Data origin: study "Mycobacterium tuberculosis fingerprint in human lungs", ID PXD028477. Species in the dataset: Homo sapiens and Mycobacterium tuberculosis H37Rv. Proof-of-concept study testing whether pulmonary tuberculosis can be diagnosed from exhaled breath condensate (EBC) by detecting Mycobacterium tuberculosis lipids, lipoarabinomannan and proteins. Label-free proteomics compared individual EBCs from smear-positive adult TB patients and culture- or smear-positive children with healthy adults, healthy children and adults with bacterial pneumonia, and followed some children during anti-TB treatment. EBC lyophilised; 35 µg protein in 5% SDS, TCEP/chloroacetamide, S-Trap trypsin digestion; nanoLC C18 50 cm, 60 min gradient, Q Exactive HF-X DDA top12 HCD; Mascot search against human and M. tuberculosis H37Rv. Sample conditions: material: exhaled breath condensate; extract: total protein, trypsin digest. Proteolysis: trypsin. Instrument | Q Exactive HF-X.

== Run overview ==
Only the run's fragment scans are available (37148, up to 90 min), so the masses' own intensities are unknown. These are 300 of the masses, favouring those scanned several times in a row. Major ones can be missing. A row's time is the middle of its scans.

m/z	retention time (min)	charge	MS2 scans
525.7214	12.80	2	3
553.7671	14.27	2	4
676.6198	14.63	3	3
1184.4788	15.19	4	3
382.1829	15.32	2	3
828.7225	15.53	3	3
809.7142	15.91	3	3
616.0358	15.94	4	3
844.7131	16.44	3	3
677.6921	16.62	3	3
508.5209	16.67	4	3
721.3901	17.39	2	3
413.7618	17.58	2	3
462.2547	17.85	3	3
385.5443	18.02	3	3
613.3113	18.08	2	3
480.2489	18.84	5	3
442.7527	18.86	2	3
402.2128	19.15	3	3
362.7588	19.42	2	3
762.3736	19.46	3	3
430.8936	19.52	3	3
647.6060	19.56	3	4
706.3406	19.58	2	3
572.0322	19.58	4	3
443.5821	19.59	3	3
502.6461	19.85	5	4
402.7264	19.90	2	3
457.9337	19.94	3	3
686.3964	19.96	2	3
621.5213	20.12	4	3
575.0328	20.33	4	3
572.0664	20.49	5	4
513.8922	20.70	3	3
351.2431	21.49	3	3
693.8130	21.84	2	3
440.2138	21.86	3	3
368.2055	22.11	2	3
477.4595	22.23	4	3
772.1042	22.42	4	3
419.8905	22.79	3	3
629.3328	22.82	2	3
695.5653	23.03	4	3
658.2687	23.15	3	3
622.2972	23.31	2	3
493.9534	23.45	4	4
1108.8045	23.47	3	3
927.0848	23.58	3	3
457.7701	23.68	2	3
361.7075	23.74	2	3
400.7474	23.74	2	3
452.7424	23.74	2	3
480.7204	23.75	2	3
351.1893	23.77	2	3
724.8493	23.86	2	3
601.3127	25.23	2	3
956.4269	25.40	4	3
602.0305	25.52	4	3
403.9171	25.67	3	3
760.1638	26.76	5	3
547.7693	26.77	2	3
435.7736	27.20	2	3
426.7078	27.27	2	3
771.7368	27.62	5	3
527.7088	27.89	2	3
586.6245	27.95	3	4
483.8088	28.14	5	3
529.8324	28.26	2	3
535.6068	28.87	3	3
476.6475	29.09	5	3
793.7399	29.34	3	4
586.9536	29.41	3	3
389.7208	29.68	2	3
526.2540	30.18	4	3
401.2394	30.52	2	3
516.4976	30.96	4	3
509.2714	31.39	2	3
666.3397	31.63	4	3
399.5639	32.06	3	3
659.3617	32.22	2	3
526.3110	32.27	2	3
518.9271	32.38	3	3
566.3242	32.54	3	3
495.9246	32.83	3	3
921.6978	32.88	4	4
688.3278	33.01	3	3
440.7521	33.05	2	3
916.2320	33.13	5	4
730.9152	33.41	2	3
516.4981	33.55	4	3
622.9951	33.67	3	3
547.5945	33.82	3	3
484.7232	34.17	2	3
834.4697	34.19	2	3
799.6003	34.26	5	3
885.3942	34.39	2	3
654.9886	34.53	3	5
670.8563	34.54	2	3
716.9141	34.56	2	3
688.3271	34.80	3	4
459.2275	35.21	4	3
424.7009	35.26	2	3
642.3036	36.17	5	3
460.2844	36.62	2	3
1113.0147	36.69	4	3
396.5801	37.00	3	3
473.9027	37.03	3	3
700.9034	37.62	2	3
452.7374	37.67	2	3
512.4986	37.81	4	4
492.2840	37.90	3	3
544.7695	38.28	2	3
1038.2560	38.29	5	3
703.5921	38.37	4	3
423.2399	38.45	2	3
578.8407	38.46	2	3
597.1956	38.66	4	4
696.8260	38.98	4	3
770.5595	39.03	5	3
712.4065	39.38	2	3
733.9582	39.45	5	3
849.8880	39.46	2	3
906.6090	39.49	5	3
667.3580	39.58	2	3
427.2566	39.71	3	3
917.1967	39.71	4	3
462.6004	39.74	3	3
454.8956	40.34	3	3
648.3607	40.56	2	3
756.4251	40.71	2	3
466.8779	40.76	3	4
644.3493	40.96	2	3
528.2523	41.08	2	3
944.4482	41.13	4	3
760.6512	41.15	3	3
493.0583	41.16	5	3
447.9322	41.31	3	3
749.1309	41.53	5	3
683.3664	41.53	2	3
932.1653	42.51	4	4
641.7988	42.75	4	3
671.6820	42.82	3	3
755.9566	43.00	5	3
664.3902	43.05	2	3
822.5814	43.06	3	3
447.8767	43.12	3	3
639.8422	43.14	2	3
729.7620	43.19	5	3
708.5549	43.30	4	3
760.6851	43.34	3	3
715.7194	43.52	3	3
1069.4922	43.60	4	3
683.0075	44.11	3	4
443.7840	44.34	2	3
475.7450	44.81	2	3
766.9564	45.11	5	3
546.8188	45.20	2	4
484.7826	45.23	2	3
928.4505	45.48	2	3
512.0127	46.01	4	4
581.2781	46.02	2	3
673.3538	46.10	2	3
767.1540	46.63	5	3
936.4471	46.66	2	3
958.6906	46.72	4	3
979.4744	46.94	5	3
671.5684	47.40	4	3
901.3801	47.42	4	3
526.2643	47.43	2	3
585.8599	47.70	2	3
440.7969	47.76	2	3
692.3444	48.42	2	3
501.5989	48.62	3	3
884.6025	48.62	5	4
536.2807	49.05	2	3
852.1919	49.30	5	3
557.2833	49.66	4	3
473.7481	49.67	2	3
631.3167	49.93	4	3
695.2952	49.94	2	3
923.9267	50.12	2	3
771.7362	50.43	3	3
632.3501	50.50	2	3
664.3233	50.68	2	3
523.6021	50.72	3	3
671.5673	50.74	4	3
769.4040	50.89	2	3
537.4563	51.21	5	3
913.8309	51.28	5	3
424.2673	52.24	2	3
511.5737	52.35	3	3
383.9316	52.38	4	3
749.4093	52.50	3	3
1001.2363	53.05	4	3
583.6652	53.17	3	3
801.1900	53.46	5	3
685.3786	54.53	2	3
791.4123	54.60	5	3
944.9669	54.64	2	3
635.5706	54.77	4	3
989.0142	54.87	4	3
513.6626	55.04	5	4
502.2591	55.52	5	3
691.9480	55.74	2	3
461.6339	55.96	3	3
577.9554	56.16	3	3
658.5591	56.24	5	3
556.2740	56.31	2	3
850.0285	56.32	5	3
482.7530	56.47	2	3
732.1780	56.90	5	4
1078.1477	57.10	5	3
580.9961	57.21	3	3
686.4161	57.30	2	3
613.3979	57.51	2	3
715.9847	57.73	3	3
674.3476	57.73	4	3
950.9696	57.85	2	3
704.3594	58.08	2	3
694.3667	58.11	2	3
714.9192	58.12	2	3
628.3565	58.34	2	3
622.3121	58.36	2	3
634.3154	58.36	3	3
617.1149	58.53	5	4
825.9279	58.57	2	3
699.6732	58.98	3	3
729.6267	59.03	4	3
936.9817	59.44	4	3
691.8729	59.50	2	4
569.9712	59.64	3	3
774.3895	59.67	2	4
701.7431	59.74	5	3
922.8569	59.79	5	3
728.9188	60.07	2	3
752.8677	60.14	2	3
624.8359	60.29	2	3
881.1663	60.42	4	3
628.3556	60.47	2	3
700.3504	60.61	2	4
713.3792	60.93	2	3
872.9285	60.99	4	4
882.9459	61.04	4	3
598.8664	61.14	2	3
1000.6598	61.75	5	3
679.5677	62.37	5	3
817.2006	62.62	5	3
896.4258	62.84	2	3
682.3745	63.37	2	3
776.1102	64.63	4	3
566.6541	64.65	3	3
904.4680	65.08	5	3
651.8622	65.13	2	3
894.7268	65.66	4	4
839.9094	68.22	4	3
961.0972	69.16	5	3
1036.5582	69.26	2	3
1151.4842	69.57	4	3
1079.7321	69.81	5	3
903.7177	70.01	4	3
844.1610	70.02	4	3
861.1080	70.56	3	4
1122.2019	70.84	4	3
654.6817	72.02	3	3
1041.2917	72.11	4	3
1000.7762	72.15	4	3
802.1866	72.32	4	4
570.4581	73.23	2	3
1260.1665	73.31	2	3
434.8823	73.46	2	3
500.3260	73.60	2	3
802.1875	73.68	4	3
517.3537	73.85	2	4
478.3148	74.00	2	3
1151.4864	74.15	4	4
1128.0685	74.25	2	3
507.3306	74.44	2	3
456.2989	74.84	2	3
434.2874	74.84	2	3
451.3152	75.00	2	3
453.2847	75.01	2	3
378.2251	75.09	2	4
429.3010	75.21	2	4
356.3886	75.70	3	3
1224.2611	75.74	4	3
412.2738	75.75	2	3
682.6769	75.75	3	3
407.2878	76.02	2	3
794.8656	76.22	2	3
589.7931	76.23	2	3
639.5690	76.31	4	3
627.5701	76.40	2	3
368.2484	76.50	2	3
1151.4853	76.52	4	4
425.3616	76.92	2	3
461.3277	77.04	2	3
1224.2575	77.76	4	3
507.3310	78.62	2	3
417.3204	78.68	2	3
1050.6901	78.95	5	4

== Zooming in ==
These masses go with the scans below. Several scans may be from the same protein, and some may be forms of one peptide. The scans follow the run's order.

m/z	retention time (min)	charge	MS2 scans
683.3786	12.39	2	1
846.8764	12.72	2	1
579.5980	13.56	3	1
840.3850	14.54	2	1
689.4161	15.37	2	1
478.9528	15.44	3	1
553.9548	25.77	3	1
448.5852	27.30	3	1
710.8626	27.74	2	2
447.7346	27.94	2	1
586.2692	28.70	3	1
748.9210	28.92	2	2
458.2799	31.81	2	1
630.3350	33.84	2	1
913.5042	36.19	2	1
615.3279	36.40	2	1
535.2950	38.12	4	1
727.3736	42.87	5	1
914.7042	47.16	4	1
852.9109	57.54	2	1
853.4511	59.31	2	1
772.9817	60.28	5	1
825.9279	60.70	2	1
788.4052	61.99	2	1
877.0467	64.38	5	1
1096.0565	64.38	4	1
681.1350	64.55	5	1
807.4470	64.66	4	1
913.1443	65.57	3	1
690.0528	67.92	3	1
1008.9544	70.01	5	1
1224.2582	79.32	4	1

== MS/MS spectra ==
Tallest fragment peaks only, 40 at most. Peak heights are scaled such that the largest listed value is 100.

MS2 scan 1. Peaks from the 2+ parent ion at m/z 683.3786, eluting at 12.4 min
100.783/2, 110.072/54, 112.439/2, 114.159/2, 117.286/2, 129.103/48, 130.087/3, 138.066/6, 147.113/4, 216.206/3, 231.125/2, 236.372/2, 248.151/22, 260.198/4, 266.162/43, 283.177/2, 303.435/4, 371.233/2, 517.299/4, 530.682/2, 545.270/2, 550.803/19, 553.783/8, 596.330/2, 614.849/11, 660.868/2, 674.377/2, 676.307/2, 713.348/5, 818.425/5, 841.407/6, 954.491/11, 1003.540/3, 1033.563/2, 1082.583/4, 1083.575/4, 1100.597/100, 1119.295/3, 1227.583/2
Suggested sequence: HKPK[Carbamidomethyl]ATEEQLK [likely]
Peaks accounted for:
110.07	imm(H)
129.10	y(1)-H2O
130.09	y(1)-NH3
147.11	y(1)
248.15	b(2)-H2O
260.20	y(2)
266.16	b(2)
283.18	int PK[Carbamidomethyl]
371.23	y(3)-NH3
517.30	y(4)
545.27	b(9)-NH3++
550.80	y(9)++
553.78	b(9)++
614.85	y(10)++
674.38	prec-H2O++
713.35	int PK[Carbamidomethyl]ATEE
818.43	y(7)
1003.54	y(8)
1082.58	y(9)-H2O
1083.58	y(9)-NH3
1100.60	y(9)

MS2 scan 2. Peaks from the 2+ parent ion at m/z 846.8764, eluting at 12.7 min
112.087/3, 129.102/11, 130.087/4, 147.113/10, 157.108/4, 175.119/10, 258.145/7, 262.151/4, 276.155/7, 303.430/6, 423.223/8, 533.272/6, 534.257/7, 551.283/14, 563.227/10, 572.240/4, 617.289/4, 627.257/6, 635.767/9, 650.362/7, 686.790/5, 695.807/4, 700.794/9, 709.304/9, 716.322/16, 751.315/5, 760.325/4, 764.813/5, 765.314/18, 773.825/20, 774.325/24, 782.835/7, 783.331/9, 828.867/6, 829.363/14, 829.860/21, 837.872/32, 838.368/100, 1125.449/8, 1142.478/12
Suggested sequence: no reliable match

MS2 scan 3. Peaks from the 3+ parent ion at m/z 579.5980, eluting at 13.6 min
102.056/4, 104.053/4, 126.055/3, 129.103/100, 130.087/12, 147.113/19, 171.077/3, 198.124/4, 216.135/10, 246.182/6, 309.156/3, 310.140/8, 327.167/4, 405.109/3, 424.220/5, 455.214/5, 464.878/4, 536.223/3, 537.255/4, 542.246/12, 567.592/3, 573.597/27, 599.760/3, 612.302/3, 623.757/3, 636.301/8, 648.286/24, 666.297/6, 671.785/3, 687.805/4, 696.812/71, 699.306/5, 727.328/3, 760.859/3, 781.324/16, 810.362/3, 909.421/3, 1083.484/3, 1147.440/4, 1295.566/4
Suggested sequence: ESKPPDSSKDEC[Carbamidomethyl]MVK [near certain]
Peaks accounted for:
102.06	a(1)
104.05	imm(M)
129.10	y(1)-H2O
130.09	y(1)-NH3
147.11	y(1)
198.12	int SK-H2O
216.14	int SK
246.18	y(2)
310.14	int PPD
327.17	b(3)-H2O
405.11	int DEC[Carbamidomethyl]
424.22	b(4)-H2O
455.21	y(7)++
464.88	y(12)+++
537.26	y(4)
542.25	y(9)++
573.60	prec-H2O+++
599.76	y(10)++
612.30	int PPDSSK
636.30	b(6)-H2O
648.29	y(11)++
666.30	y(5)
671.79	b(12)-H2O++
687.81	y(12)-H2O++
696.81	y(12)++
760.86	y(13)++
781.32	y(6)
810.36	b(8)-H2O
909.42	y(7)
1083.48	y(9)
1295.57	y(11)

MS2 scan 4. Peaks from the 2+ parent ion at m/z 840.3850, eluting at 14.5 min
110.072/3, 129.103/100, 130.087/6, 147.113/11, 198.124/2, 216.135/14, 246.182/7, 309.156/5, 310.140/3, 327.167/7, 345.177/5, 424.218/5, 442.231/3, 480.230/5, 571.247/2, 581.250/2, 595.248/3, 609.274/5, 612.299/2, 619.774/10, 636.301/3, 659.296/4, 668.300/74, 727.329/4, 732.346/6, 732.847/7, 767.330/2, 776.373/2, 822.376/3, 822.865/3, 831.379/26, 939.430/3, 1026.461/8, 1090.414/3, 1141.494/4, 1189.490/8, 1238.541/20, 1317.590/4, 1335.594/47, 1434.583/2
Against scan 3, this peptide measures about 57.02 Da lighter. The peaks in common include that scan's y(1) and y(2). Shifted by that mass, divided by the ion's charge: scan 3's y(4) to 480.23, y(5) to 609.27, y(9) to 1026.46, y(10)++ to 571.25, y(11) to 1238.54.
Suggested sequence: ESKPPDSSKDECMVK [near certain]
Peaks accounted for:
129.10	y(1)-H2O
130.09	y(1)-NH3
147.11	y(1)
198.12	int SK-H2O
216.14	int SK
246.18	y(2)
310.14	int PPD
327.17	b(3)-H2O
345.18	b(3)
424.22	b(4)-H2O
442.23	b(4)
480.23	y(4)
571.25	y(10)++
609.27	y(5)
612.30	int PPDSSK
619.77	y(11)++
636.30	b(6)-H2O
659.30	y(12)-H2O++
668.30	y(12)++
732.35	y(13)++
732.85	y(13)++ iso1
767.33	b(14)++
831.38	prec-H2O++
939.43	y(8)
1026.46	y(9)
1141.49	y(10)
1238.54	y(11)
1317.59	y(12)-H2O
1335.59	y(12)
1434.58	b(13)

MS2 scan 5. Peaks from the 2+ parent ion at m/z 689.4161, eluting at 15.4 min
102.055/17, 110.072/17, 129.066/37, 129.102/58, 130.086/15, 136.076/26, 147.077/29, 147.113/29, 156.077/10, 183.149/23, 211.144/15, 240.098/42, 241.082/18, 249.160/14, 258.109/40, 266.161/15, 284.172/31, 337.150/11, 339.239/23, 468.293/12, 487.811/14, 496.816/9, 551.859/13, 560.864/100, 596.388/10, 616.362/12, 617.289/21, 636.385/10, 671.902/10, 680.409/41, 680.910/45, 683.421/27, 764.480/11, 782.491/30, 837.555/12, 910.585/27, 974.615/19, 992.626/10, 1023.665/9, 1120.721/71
Suggested sequence: EQPLKVSKALHK [near certain]
Peaks accounted for:
102.06	a(1)
110.07	imm(H)
129.10	y(1)-H2O
130.09	y(1)-NH3
147.11	y(1)
183.15	int PL-CO
211.14	int PL
240.10	b(2)-H2O
241.08	b(2)-NH3
258.11	b(2)
266.16	y(2)-H2O
284.17	y(2)
337.15	b(3)-H2O
339.24	int PLK
468.29	y(4)
551.86	y(10)-H2O++
560.86	y(10)++
596.39	y(5)
616.36	b(11)++
680.41	prec-H2O++
680.91	prec-H2O++ iso1
683.42	y(6)
764.48	y(7)-H2O
782.49	y(7)
910.59	y(8)
1023.67	y(9)
1120.72	y(10)

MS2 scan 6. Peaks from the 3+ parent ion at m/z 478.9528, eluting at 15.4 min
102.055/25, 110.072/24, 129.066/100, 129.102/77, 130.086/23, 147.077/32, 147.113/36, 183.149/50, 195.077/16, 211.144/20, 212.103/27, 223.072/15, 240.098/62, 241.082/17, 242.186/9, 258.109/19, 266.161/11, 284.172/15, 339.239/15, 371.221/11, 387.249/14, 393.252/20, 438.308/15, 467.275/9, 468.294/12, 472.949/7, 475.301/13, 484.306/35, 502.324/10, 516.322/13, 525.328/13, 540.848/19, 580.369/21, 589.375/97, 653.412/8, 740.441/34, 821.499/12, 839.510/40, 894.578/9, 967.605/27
Relative to scan 5, this peptide measures about 57.02 Da heavier. Recurring here: scan 5's b(2), y(1), y(2) and y(4). Shifted by that mass, divided by the ion's charge: scan 5's y(5) to 653.41, y(6) to 740.44, y(7) to 839.51, y(8) to 967.61, y(10)++ to 589.38.
Suggested sequence: EQPLKVSK[Carbamidomethyl]ALHK [likely]
Peaks accounted for:
102.06	a(1)
110.07	imm(H)
129.10	y(1)-H2O
130.09	y(1)-NH3
147.11	y(1)
183.15	int PL-CO
211.14	int PL
240.10	b(2)-H2O
241.08	b(2)-NH3
242.19	int LK
258.11	b(2)
266.16	y(2)-H2O
284.17	y(2)
339.24	int PLK
393.25	y(10)+++
438.31	int PLKV
468.29	y(4)
472.95	prec-H2O+++
475.30	y(8)-H2O++
484.31	y(8)++
540.85	y(9)++
580.37	y(10)-H2O++
589.38	y(10)++
653.41	y(5)
740.44	y(6)
821.50	y(7)-H2O
839.51	y(7)
967.61	y(8)

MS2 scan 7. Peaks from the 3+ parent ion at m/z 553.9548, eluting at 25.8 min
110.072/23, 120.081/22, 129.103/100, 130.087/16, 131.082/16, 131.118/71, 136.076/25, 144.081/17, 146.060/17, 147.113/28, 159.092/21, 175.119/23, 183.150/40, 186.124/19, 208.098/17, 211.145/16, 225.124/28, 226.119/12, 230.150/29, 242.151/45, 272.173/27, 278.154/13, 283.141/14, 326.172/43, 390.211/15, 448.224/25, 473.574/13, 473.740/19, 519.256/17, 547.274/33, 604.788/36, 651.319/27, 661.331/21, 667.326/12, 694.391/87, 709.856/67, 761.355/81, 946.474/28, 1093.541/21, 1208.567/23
Suggested sequence: LQPLDFK[Carbamidomethyl]GNAEQSR [likely]
Peaks accounted for:
120.08	imm(F)
175.12	y(1)
225.12	b(2)-NH3
242.15	b(2)
326.17	int PLD
390.21	y(3)
473.57	y(12)+++
473.74	y(8)++
519.26	y(4)
547.27	y(9)++
604.79	y(10)++
661.33	y(11)++
709.86	y(12)++
761.36	y(7)
946.47	y(8)
1093.54	y(9)
1208.57	y(10)

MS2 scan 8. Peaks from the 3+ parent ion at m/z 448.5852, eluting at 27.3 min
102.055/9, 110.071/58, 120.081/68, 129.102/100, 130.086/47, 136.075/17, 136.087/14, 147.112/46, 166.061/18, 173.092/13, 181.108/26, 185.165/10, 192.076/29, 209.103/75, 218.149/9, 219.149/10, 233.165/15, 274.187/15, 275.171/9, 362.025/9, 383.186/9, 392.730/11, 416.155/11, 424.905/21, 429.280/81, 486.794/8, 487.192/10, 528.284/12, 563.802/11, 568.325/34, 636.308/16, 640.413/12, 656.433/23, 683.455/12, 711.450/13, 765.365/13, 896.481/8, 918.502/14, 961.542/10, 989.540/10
Suggested sequence: none found

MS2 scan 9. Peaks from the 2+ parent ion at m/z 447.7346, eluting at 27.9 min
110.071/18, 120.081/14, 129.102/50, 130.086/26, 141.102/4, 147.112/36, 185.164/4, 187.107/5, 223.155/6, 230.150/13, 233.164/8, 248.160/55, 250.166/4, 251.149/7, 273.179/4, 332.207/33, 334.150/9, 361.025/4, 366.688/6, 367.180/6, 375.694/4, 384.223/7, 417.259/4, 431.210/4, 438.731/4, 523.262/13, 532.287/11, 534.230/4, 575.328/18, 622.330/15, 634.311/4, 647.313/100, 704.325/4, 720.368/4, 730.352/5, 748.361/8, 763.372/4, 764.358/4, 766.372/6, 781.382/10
Suggested sequence: LFRDDTK [very likely]
Peaks accounted for:
120.08	imm(F)
129.10	y(1)-H2O
130.09	y(1)-NH3
147.11	y(1)
230.15	y(2)-H2O
233.16	a(2)
248.16	y(2)
417.26	b(3)
438.73	prec-H2O++
532.29	b(4)
534.23	int FRDD
634.31	y(5)
647.31	b(5)
720.37	a(6)
730.35	b(6)-H2O
748.36	b(6)
763.37	y(6)-H2O
764.36	y(6)-NH3
781.38	y(6)

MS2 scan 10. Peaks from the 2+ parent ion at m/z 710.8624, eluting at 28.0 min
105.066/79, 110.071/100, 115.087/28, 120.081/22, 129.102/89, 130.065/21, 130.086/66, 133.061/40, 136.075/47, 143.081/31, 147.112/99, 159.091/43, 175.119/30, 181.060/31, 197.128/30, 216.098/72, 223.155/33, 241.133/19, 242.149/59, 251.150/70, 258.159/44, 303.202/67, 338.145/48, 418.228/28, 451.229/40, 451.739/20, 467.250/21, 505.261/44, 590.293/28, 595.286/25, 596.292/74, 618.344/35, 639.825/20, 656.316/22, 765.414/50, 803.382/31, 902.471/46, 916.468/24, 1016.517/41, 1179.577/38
Suggested sequence: AAVYNHFISDGVK [near certain]
Peaks accounted for:
110.07	imm(H)
115.09	a(2)
120.08	imm(F)
129.10	y(1)-H2O
130.09	y(1)-NH3
136.08	imm(Y)
143.08	b(2)
147.11	y(1)
242.15	b(3)
303.20	y(3)
418.23	y(4)
451.74	y(8)++
505.26	y(5)
590.29	y(10)++
618.34	y(6)
639.83	y(11)++
656.32	b(6)
765.41	y(7)
803.38	b(7)
902.47	y(8)
916.47	b(8)
1016.52	y(9)
1179.58	y(10)

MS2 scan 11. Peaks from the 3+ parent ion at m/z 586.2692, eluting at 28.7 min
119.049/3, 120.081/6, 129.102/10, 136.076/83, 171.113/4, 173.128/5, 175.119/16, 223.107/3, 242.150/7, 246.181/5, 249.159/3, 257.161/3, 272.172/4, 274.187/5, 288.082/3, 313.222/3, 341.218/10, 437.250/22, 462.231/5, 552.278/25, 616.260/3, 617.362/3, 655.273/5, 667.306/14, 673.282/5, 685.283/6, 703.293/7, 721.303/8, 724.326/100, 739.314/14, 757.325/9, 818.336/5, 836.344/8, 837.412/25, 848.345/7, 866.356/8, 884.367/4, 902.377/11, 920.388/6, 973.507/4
Suggested sequence: K[Hex]TYDSYLGDDYVR [toss-up]
Peaks accounted for:
136.08	imm(Y)
171.11	int LG
175.12	y(1)
257.16	y(2)-NH3
274.19	y(2)
288.08	int GDD
437.25	y(3)
552.28	y(4)
667.31	y(5)
724.33	y(6)
739.31	b(5)-H2O
757.33	b(5)
837.41	y(7)
902.38	b(6)-H2O
920.39	b(6)

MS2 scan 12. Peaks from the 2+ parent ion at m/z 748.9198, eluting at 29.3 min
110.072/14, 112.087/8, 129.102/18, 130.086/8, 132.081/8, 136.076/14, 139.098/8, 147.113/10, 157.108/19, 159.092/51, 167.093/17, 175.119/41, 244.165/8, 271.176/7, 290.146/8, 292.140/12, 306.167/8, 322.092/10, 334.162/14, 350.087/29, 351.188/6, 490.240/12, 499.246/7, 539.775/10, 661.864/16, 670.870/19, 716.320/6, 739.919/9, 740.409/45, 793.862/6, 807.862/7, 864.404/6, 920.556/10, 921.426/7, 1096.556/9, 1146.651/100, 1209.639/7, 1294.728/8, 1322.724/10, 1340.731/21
Suggested sequence: unidentified

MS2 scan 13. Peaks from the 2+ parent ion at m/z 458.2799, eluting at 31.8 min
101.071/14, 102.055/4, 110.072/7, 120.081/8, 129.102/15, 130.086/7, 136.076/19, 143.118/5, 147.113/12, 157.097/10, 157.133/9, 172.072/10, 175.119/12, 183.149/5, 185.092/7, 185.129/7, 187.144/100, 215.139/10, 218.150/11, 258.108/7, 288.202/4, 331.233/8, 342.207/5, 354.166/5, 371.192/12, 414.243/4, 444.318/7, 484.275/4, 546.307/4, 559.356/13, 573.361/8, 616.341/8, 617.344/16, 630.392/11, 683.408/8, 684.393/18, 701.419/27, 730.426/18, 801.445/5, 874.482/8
Suggested sequence: TIQELLAK [near certain]
Peaks accounted for:
101.07	imm(Q)
102.06	imm(E)
129.10	y(1)-H2O
130.09	y(1)-NH3
147.11	y(1)
157.13	int LA-CO
185.13	int LA
187.14	a(2)
215.14	b(2)
218.15	y(2)
258.11	int QE
331.23	y(3)
342.21	y(6)-H2O++
371.19	int IQE
444.32	y(4)
484.28	int IQEL
573.36	y(5)
683.41	y(6)-H2O
684.39	y(6)-NH3
701.42	y(6)

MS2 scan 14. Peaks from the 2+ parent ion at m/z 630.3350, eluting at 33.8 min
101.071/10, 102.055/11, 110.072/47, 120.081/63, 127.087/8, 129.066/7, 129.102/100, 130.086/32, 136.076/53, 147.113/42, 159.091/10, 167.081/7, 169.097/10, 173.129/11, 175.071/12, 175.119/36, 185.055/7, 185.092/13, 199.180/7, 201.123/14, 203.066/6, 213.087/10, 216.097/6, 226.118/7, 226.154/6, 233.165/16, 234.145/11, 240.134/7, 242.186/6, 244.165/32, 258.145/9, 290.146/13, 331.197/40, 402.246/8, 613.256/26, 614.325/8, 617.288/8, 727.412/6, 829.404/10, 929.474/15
Suggested sequence: DSAD[Dehydrated]GFLKIPSK [long shot]
Peaks accounted for:
120.08	imm(F)
129.10	y(1)-H2O
130.09	y(1)-NH3
147.11	y(1)
175.07	a(2)
185.06	b(2)-H2O
203.07	b(2)
234.15	y(2)
331.20	y(3)
929.47	b(9)

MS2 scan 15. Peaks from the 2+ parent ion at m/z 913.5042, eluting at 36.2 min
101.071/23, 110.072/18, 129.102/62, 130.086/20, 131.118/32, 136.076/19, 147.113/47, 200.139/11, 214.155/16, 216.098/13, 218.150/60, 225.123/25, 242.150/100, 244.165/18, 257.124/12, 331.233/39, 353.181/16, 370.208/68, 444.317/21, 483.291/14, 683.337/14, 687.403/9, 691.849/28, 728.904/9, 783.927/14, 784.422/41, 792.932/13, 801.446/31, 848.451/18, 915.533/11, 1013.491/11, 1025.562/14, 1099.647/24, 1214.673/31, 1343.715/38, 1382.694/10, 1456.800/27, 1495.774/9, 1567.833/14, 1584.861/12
Suggested sequence: LQQLEDK[Carbamidomethyl]LNNELLAK [likely]
Peaks accounted for:
101.07	imm(Q)
129.10	y(1)-H2O
130.09	y(1)-NH3
147.11	y(1)
200.14	y(2)-H2O
214.16	a(2)
218.15	y(2)
225.12	b(2)-NH3
242.15	b(2)
257.12	int QQ
331.23	y(3)
353.18	b(3)-NH3
370.21	b(3)
444.32	y(4)
483.29	b(4)
683.34	b(11)-NH3++
687.40	y(6)
691.85	b(11)++
728.90	y(12)++
783.93	y(13)-H2O++
784.42	y(7)-NH3
792.93	y(13)++
801.45	y(7)
848.45	y(14)-NH3++
1025.56	b(8)
1099.65	y(9)
1214.67	y(10)
1343.72	y(11)
1382.69	b(11)
1456.80	y(12)
1495.77	b(12)
1567.83	y(13)-NH3
1584.86	y(13)

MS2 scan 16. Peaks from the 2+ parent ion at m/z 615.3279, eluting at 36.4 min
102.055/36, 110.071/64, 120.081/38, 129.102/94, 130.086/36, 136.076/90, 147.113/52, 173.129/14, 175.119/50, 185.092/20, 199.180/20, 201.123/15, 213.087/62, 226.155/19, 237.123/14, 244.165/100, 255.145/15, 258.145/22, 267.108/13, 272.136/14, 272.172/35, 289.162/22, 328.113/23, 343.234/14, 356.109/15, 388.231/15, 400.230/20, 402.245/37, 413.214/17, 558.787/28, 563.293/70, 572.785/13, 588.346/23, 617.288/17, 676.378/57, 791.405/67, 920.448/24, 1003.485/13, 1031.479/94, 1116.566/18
Suggested sequence: LLT[Dehydrated]EDIYQPR [very likely]
Peaks accounted for:
102.06	imm(E)
136.08	imm(Y)
175.12	y(1)
199.18	a(2)
255.15	y(2)-NH3
272.17	y(2)
328.11	int T[Dehydrated]ED
400.23	y(3)
558.79	y(9)++
563.29	y(4)
676.38	y(5)
791.41	y(6)
920.45	y(7)
1003.49	y(8)
1116.57	y(9)

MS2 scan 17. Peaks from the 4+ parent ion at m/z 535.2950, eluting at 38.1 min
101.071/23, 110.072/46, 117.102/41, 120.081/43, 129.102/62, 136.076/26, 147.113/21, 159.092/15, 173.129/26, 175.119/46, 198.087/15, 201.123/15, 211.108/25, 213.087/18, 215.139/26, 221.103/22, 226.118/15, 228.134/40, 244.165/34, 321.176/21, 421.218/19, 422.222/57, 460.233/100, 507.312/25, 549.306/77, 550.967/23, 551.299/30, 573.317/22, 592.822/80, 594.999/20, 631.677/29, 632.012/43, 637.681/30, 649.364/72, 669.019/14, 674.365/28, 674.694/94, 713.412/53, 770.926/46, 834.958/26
Suggested sequence: VQELQDKLSPLAQELRDR [very likely]
Peaks accounted for:
101.07	imm(Q)
175.12	y(1)
211.11	b(2)-NH3
228.13	b(2)
549.31	y(9)++
592.82	y(10)++
637.68	y(16)+++
649.36	y(11)++
713.41	y(12)++
770.93	y(13)++
834.96	y(14)++

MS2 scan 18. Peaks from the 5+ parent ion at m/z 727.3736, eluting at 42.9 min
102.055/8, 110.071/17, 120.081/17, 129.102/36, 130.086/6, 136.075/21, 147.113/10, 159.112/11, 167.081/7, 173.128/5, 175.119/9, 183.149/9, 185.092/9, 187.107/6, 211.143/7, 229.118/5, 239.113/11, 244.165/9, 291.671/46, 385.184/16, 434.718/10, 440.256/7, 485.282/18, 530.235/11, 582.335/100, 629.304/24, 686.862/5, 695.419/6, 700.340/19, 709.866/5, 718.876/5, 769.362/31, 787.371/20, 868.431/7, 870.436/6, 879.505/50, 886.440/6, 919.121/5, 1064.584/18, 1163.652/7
Suggested sequence: HTFSGVASVESSSGEAFHVGK[Carbamidomethyl]TPIVGQPSIPGGPVR [long shot]; else HTFSGVASVESSSGEAFH[Carbamidomethyl]VGKTPIVGQPSIPGGPVR [long shot]
Localization is not certain.
Peaks accounted for (top candidate):
102.06	imm(E)
110.07	imm(H)
120.08	imm(F)
159.11	int SV-CO
167.08	int PS-H2O
175.12	y(1)
183.15	int PI-CO
185.09	int PS
187.11	int SV
211.14	int PI
229.12	int VE
239.11	b(2)
291.67	y(6)++
385.18	b(8)-H2O++
434.72	b(9)-H2O++
440.26	y(9)++
485.28	y(5)
530.24	b(5)
582.34	y(6)
629.30	b(6)
695.42	y(7)
700.34	b(7)
769.36	b(8)-H2O
787.37	b(8)
868.43	b(9)-H2O
879.51	y(9)
886.44	b(9)
1064.58	y(11)
1163.65	y(12)

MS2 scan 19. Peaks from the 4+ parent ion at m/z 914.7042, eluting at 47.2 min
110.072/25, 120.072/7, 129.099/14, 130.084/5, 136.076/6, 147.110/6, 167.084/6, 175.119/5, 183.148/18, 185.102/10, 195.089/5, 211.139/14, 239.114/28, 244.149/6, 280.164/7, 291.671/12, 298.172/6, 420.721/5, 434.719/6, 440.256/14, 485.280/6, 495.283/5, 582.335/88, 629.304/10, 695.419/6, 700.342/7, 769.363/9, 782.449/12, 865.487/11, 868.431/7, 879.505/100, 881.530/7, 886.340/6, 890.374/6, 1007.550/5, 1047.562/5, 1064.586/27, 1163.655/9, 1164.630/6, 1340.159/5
Suggested sequence: HTFSGVAS[Phospho]VESSSGEAFHVGKTPIVGQPSIPGGPVR [likely]; else HTFSGVASVES[Phospho]SSGEAFHVGKTPIVGQPSIPGGPVR [long shot]; else HTFSGVASVESS[Phospho]SGEAFHVGKTPIVGQPSIPGGPVR [long shot]; else HTFSGVASVESSS[Phospho]GEAFHVGKTPIVGQPSIPGGPVR [long shot]
Localization is not certain.
Peaks accounted for (top candidate):
110.07	imm(H)
175.12	y(1)
239.11	b(2)
291.67	y(6)++
434.72	b(9)-H3PO4++
440.26	y(9)++
485.28	y(5)
495.28	y(10)-H2O++
582.34	y(6)
629.30	b(6)
695.42	y(7)
700.34	b(7)
769.36	b(8)-H3PO4
782.45	y(8)
868.43	b(9)-H3PO4
879.51	y(9)
1047.56	y(11)-NH3
1064.59	y(11)
1163.66	y(12)
1340.16	b(27)-H3PO4++

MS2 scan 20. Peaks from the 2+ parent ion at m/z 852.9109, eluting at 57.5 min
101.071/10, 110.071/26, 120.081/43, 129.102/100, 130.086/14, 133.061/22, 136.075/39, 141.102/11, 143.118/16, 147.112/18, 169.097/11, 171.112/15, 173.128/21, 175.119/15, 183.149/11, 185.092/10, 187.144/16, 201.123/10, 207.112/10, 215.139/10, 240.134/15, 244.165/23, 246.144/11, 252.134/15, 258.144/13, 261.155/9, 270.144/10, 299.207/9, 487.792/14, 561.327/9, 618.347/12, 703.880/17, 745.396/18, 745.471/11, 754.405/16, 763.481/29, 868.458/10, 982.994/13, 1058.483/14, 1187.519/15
Suggested sequence: GISFLETESTFMTNK [very likely]
Peaks accounted for:
120.08	imm(F)
129.10	y(1)-H2O
130.09	y(1)-NH3
143.12	a(2)
147.11	y(1)
171.11	b(2)
240.13	b(3)-H2O
258.14	b(3)
261.16	y(2)
1058.48	y(9)
1187.52	y(10)

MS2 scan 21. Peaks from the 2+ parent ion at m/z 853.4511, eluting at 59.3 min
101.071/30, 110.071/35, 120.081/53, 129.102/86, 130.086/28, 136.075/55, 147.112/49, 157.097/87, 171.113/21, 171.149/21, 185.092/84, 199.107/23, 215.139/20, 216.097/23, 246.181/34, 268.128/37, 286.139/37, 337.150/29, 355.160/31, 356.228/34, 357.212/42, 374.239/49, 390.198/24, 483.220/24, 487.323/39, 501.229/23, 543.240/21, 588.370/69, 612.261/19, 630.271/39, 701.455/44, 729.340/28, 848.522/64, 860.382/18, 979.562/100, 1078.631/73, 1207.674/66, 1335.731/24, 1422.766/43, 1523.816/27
Suggested sequence: unknown

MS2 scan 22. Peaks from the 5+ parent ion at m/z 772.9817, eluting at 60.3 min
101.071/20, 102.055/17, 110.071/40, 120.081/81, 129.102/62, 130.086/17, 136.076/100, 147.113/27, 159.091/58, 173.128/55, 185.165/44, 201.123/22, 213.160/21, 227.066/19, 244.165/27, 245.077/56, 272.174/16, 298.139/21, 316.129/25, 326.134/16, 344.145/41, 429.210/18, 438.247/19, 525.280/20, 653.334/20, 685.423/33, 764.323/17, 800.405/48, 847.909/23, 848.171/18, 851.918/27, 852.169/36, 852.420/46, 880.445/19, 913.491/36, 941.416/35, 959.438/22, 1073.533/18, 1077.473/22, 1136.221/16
Suggested sequence: EDVIWELLNHAQEHFGK[Carbamidomethyl]DKPDNFQLFQSPHGK [long shot]; else EDVIWELLNHAQEHFGKDK[Carbamidomethyl]PDNFQLFQSPHGK [long shot]; else EDVIWELLNHAQEH[Carbamidomethyl]FGKDKPDNFQLFQSPHGK [long shot]; else EDVIWELLNH[Carbamidomethyl]AQEHFGKDKPDNFQLFQSPHGK [long shot]
Localization is not certain.
Peaks accounted for (top candidate):
101.07	imm(Q)
102.06	a(1)
110.07	imm(H)
120.08	imm(F)
129.10	y(1)-H2O
130.09	y(1)-NH3
147.11	y(1)
159.09	imm(W)
185.17	int VI-CO
213.16	int VI
227.07	b(2)-H2O
245.08	b(2)
316.13	int WE
326.13	b(3)-H2O
344.15	b(3)
438.25	y(4)
525.28	y(5)
653.33	y(6)
800.41	y(7)
913.49	y(8)
1073.53	y(27)+++

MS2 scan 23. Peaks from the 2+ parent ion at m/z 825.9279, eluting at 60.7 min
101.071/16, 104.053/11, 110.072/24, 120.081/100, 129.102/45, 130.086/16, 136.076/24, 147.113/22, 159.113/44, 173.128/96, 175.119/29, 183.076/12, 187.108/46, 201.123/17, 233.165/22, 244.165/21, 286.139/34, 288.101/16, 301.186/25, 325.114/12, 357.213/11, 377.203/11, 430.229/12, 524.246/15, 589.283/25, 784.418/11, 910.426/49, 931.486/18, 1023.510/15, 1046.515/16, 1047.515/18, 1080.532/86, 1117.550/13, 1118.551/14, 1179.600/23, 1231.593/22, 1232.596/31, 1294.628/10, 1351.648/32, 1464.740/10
Suggested sequence: SVLGDVGITE[Carbamidomethyl]VFSDR [toss-up]
Peaks accounted for:
120.08	imm(F)
159.11	a(2)
175.12	y(1)
187.11	b(2)
286.14	int E[Carbamidomethyl]V
357.21	b(4)
524.25	y(4)
910.43	y(7)
1023.51	y(8)
1080.53	y(9)
1179.60	y(10)
1294.63	y(11)
1351.65	y(12)
1464.74	y(13)

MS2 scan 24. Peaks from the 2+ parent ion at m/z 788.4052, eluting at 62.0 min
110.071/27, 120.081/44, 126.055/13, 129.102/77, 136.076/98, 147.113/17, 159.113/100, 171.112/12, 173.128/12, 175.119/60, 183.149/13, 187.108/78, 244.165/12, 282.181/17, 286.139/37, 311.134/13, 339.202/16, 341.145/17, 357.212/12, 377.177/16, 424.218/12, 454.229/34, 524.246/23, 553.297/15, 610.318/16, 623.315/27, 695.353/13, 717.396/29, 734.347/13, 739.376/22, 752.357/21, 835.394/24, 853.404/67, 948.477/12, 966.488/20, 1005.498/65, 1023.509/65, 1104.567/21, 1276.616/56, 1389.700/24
Suggested sequence: SVLGD[Dehydrated]VGITEVFSDR [toss-up]; else SVLGDVGIT[Dehydrated]EVFSDR [long shot]
Localization is not certain.
Peaks accounted for (top candidate):
120.08	imm(F)
159.11	a(2)
171.11	int LG
175.12	y(1)
187.11	b(2)
282.18	b(3)-H2O
311.13	int GD[Dehydrated]VG
339.20	b(4)-H2O
357.21	b(4)
377.18	y(3)
454.23	b(5)
524.25	y(4)
553.30	b(6)
610.32	b(7)
623.32	y(5)
695.35	y(13)++
734.35	y(6)-H2O
752.36	y(6)
835.39	y(7)-H2O
853.40	y(7)
948.48	y(8)-H2O
966.49	y(8)
1005.50	y(9)-H2O
1023.51	y(9)
1104.57	y(10)-H2O
1276.62	y(12)
1389.70	y(13)

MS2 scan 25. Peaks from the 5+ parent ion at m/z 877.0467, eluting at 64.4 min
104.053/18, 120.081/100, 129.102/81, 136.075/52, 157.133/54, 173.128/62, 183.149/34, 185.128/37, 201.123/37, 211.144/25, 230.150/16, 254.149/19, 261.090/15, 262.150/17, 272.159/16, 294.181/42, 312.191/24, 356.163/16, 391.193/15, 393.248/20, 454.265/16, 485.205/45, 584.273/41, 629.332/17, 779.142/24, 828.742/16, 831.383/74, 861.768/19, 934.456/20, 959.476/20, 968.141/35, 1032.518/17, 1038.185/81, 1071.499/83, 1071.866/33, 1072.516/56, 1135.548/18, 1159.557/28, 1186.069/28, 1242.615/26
Suggested sequence: ALSLSLSYSFVTPLTSMVITKPEGQEQSQVAEKPVEDESR [very likely]
Peaks accounted for:
104.05	imm(M)
120.08	imm(F)
136.08	imm(Y)
157.13	a(2)
173.13	int LS-CO
183.15	int PL-CO
185.13	b(2)
201.12	int LS
211.14	int PL
230.15	int TK
254.15	b(3)-H2O
262.15	y(2)
272.16	b(3)
294.18	int TPL-H2O
312.19	int TPL
391.19	y(3)
454.27	b(5)-H2O
485.21	int SYSF
629.33	int PLTSMV
828.74	y(22)+++
831.38	y(7)
861.77	y(23)+++
934.46	y(25)+++
959.48	y(8)
968.14	y(26)+++
1038.19	y(28)+++
1071.50	y(19)++
1071.87	y(29)+++
1135.55	y(20)++
1159.56	y(10)
1186.07	y(21)++
1242.62	y(22)++

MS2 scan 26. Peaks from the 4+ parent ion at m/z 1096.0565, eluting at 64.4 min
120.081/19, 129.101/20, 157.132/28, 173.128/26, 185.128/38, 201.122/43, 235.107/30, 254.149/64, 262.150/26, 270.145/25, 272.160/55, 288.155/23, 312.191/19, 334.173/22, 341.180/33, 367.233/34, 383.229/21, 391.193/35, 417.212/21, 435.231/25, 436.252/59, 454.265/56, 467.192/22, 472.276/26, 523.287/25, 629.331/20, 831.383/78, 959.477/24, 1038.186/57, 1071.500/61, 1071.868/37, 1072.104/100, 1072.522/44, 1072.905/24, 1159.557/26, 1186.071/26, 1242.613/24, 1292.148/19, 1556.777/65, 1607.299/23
Same neutral mass as scan 25, in a different charge state and at about the same time. Recurring here: that scan's y(7), y(8), y(10), y(19)++, y(21)++, y(22)++, y(28)+++ and y(29)+++.
Suggested sequence: ALSLSLSYSFVTPLTSMVITKPEGQEQSQVAEKPVEDESR [very likely]
Peaks accounted for:
120.08	imm(F)
157.13	a(2)
173.13	int LS-CO
185.13	b(2)
201.12	int LS
235.11	int SF
254.15	b(3)-H2O
262.15	y(2)
270.15	int SLS-H2O
272.16	b(3)
288.16	int SLS
312.19	int TPL
367.23	b(4)-H2O
391.19	y(3)
454.27	b(5)-H2O
472.28	b(5)
629.33	int PLTSMV
831.38	y(7)
959.48	y(8)
1038.19	y(28)+++
1071.50	y(19)++
1071.87	y(29)+++
1159.56	y(10)
1186.07	y(21)++
1242.61	y(22)++
1292.15	y(23)++
1556.78	y(28)++
1607.30	y(29)++

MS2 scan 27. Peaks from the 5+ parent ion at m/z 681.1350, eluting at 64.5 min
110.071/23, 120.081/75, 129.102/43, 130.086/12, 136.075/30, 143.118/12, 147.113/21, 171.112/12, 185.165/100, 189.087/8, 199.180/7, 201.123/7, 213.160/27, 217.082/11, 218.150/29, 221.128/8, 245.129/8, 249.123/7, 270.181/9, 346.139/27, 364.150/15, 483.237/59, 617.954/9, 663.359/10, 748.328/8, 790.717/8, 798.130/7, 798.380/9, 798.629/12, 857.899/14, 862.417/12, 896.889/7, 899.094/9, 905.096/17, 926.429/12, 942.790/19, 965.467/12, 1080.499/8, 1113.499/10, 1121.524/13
Suggested sequence: LVDTFLEDVKNLYHSEAFSIN[Deamidated]FRDAEEAK [very likely]
Peaks accounted for:
110.07	imm(H)
120.08	imm(F)
129.10	y(1)-H2O
130.09	y(1)-NH3
136.08	imm(Y)
147.11	y(1)
185.17	a(2)
189.09	int DT-CO
201.12	y(2)-NH3
213.16	b(2)
217.08	int DT
218.15	y(2)
221.13	int TF-CO
249.12	int TF
346.14	int DTF-H2O
364.15	int DTF
483.24	y(8)++
617.95	y(16)+++
790.72	y(20)+++
857.90	y(15)++
905.10	y(23)+++
926.43	y(16)++
942.79	y(24)+++
965.47	y(8)
1080.50	y(9)
1121.52	y(19)++

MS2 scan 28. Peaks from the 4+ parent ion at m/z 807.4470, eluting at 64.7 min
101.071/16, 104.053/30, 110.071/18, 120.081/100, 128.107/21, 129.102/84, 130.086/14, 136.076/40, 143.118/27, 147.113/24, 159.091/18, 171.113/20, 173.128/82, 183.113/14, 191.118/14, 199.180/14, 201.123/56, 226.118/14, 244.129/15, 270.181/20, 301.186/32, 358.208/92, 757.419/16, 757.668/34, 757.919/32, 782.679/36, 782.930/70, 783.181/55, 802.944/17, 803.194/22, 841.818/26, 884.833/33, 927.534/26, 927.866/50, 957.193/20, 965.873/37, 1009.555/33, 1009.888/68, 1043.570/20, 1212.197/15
Suggested sequence: VTMDKEGLLLLSRPDRVTIGLLFWDGPGK [very likely]
Peaks accounted for:
104.05	imm(M)
120.08	imm(F)
129.10	y(1)-H2O
130.09	y(1)-NH3
143.12	int GL-CO
147.11	y(1)
159.09	imm(W)
171.11	int GL
173.13	a(2)
183.11	b(2)-H2O
201.12	b(2)
244.13	int DK
301.19	y(3)
358.21	y(4)
757.42	y(27)++++
757.67	y(27)++++ iso1
757.92	y(27)++++ iso2
782.68	y(28)++++
782.93	y(28)++++ iso1
783.18	y(28)++++ iso2
802.94	prec-H2O++++
803.19	prec-NH3++++
841.82	y(23)+++
884.83	y(24)+++
927.53	y(25)+++
927.87	y(25)+++ iso1
957.19	b(25)+++
965.87	y(26)+++
1009.56	y(27)+++
1009.89	y(27)+++ iso1

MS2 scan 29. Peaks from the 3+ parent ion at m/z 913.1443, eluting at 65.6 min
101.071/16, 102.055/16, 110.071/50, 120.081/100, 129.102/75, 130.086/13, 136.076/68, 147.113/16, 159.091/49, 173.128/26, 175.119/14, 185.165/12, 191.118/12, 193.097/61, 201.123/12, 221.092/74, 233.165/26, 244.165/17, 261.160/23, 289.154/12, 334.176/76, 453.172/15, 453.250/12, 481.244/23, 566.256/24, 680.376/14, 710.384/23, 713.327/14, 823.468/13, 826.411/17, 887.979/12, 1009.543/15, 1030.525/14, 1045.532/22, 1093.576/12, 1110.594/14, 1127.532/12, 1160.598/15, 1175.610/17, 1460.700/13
Suggested sequence: none found

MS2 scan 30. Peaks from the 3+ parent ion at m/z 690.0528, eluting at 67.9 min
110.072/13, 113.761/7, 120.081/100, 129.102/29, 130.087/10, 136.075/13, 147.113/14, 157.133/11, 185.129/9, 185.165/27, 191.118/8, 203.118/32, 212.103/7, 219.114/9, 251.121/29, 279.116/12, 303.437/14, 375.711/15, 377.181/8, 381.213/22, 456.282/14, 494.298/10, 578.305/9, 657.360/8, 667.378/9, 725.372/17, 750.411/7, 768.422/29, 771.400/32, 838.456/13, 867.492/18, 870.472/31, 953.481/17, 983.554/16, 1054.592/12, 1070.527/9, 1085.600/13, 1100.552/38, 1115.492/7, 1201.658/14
Suggested sequence: KVLDPNTVFALVNYISFK [near certain]
Peaks accounted for:
120.08	imm(F)
129.10	y(1)-H2O
130.09	y(1)-NH3
136.08	imm(Y)
147.11	y(1)
157.13	int AL-CO
185.13	int AL
191.12	int FA-CO
212.10	int PN
219.11	int FA
375.71	b(7)-H2O++
377.18	int VNY
381.21	y(3)
456.28	b(4)
494.30	y(4)
657.36	y(5)
667.38	b(6)
750.41	b(7)-H2O
768.42	b(7)
771.40	y(6)
867.49	b(8)
870.47	y(7)
983.55	y(8)
1054.59	y(9)
1085.60	b(10)
1201.66	y(10)

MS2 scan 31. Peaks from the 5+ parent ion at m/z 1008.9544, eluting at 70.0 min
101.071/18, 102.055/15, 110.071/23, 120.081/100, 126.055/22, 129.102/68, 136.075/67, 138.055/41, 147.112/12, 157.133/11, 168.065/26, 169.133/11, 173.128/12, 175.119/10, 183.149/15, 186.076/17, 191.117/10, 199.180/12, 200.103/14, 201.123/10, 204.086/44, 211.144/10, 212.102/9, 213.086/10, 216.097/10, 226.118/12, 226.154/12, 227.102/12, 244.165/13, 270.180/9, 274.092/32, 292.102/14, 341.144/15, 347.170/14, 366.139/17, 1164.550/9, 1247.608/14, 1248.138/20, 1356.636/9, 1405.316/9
Suggested sequence: no confident match

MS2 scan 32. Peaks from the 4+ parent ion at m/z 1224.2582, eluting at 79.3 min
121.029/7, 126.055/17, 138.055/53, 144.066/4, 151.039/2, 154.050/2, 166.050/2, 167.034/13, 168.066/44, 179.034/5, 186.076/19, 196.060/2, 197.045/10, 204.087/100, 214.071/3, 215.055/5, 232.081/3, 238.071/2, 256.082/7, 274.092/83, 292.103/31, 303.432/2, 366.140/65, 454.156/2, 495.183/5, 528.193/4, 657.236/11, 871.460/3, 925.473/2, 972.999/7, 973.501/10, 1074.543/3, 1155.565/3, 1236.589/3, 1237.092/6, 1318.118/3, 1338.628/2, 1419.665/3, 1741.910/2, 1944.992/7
Suggested sequence: unknown

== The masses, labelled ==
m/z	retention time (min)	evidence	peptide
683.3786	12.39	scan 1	HKPK[Carbamidomethyl]ATEEQLK (uncertain)
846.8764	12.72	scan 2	unlabelled
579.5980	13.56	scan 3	ESKPPDSSKDEC[Carbamidomethyl]MVK
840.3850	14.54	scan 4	ESKPPDSSKDECMVK
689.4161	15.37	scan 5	EQPLKVSKALHK
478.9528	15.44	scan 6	EQPLKVSK[Carbamidomethyl]ALHK (uncertain)
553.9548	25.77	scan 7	LQPLDFK[Carbamidomethyl]GNAEQSR (uncertain)
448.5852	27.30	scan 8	unlabelled
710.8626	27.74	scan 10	AAVYNHFISDGVK
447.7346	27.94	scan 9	LFRDDTK
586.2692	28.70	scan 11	K[Hex]TYDSYLGDDYVR (uncertain)
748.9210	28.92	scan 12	unlabelled
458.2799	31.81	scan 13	TIQELLAK
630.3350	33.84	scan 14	DSAD[Dehydrated]GFLKIPSK (only a guess)
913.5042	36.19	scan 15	LQQLEDK[Carbamidomethyl]LNNELLAK (uncertain)
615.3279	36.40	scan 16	LLT[Dehydrated]EDIYQPR
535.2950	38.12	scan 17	VQELQDKLSPLAQELRDR
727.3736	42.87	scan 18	HTFSGVASVESSSGEAFHVGK[Carbamidomethyl]TPIVGQPSIPGGPVR (only a guess)
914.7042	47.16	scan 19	HTFSGVAS[Phospho]VESSSGEAFHVGKTPIVGQPSIPGGPVR (uncertain)
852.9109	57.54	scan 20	GISFLETESTFMTNK
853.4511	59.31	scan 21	unlabelled
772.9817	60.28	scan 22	EDVIWELLNHAQEHFGK[Carbamidomethyl]DKPDNFQLFQSPHGK (only a guess)
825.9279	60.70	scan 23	SVLGDVGITE[Carbamidomethyl]VFSDR (only a guess)
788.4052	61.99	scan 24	SVLGD[Dehydrated]VGITEVFSDR (only a guess)
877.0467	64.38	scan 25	ALSLSLSYSFVTPLTSMVITKPEGQEQSQVAEKPVEDESR
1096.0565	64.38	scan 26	ALSLSLSYSFVTPLTSMVITKPEGQEQSQVAEKPVEDESR
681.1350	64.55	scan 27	LVDTFLEDVKNLYHSEAFSIN[Deamidated]FRDAEEAK
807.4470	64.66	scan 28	VTMDKEGLLLLSRPDRVTIGLLFWDGPGK
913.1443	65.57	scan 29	unlabelled
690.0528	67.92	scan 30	KVLDPNTVFALVNYISFK
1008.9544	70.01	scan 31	unlabelled
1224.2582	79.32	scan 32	unlabelled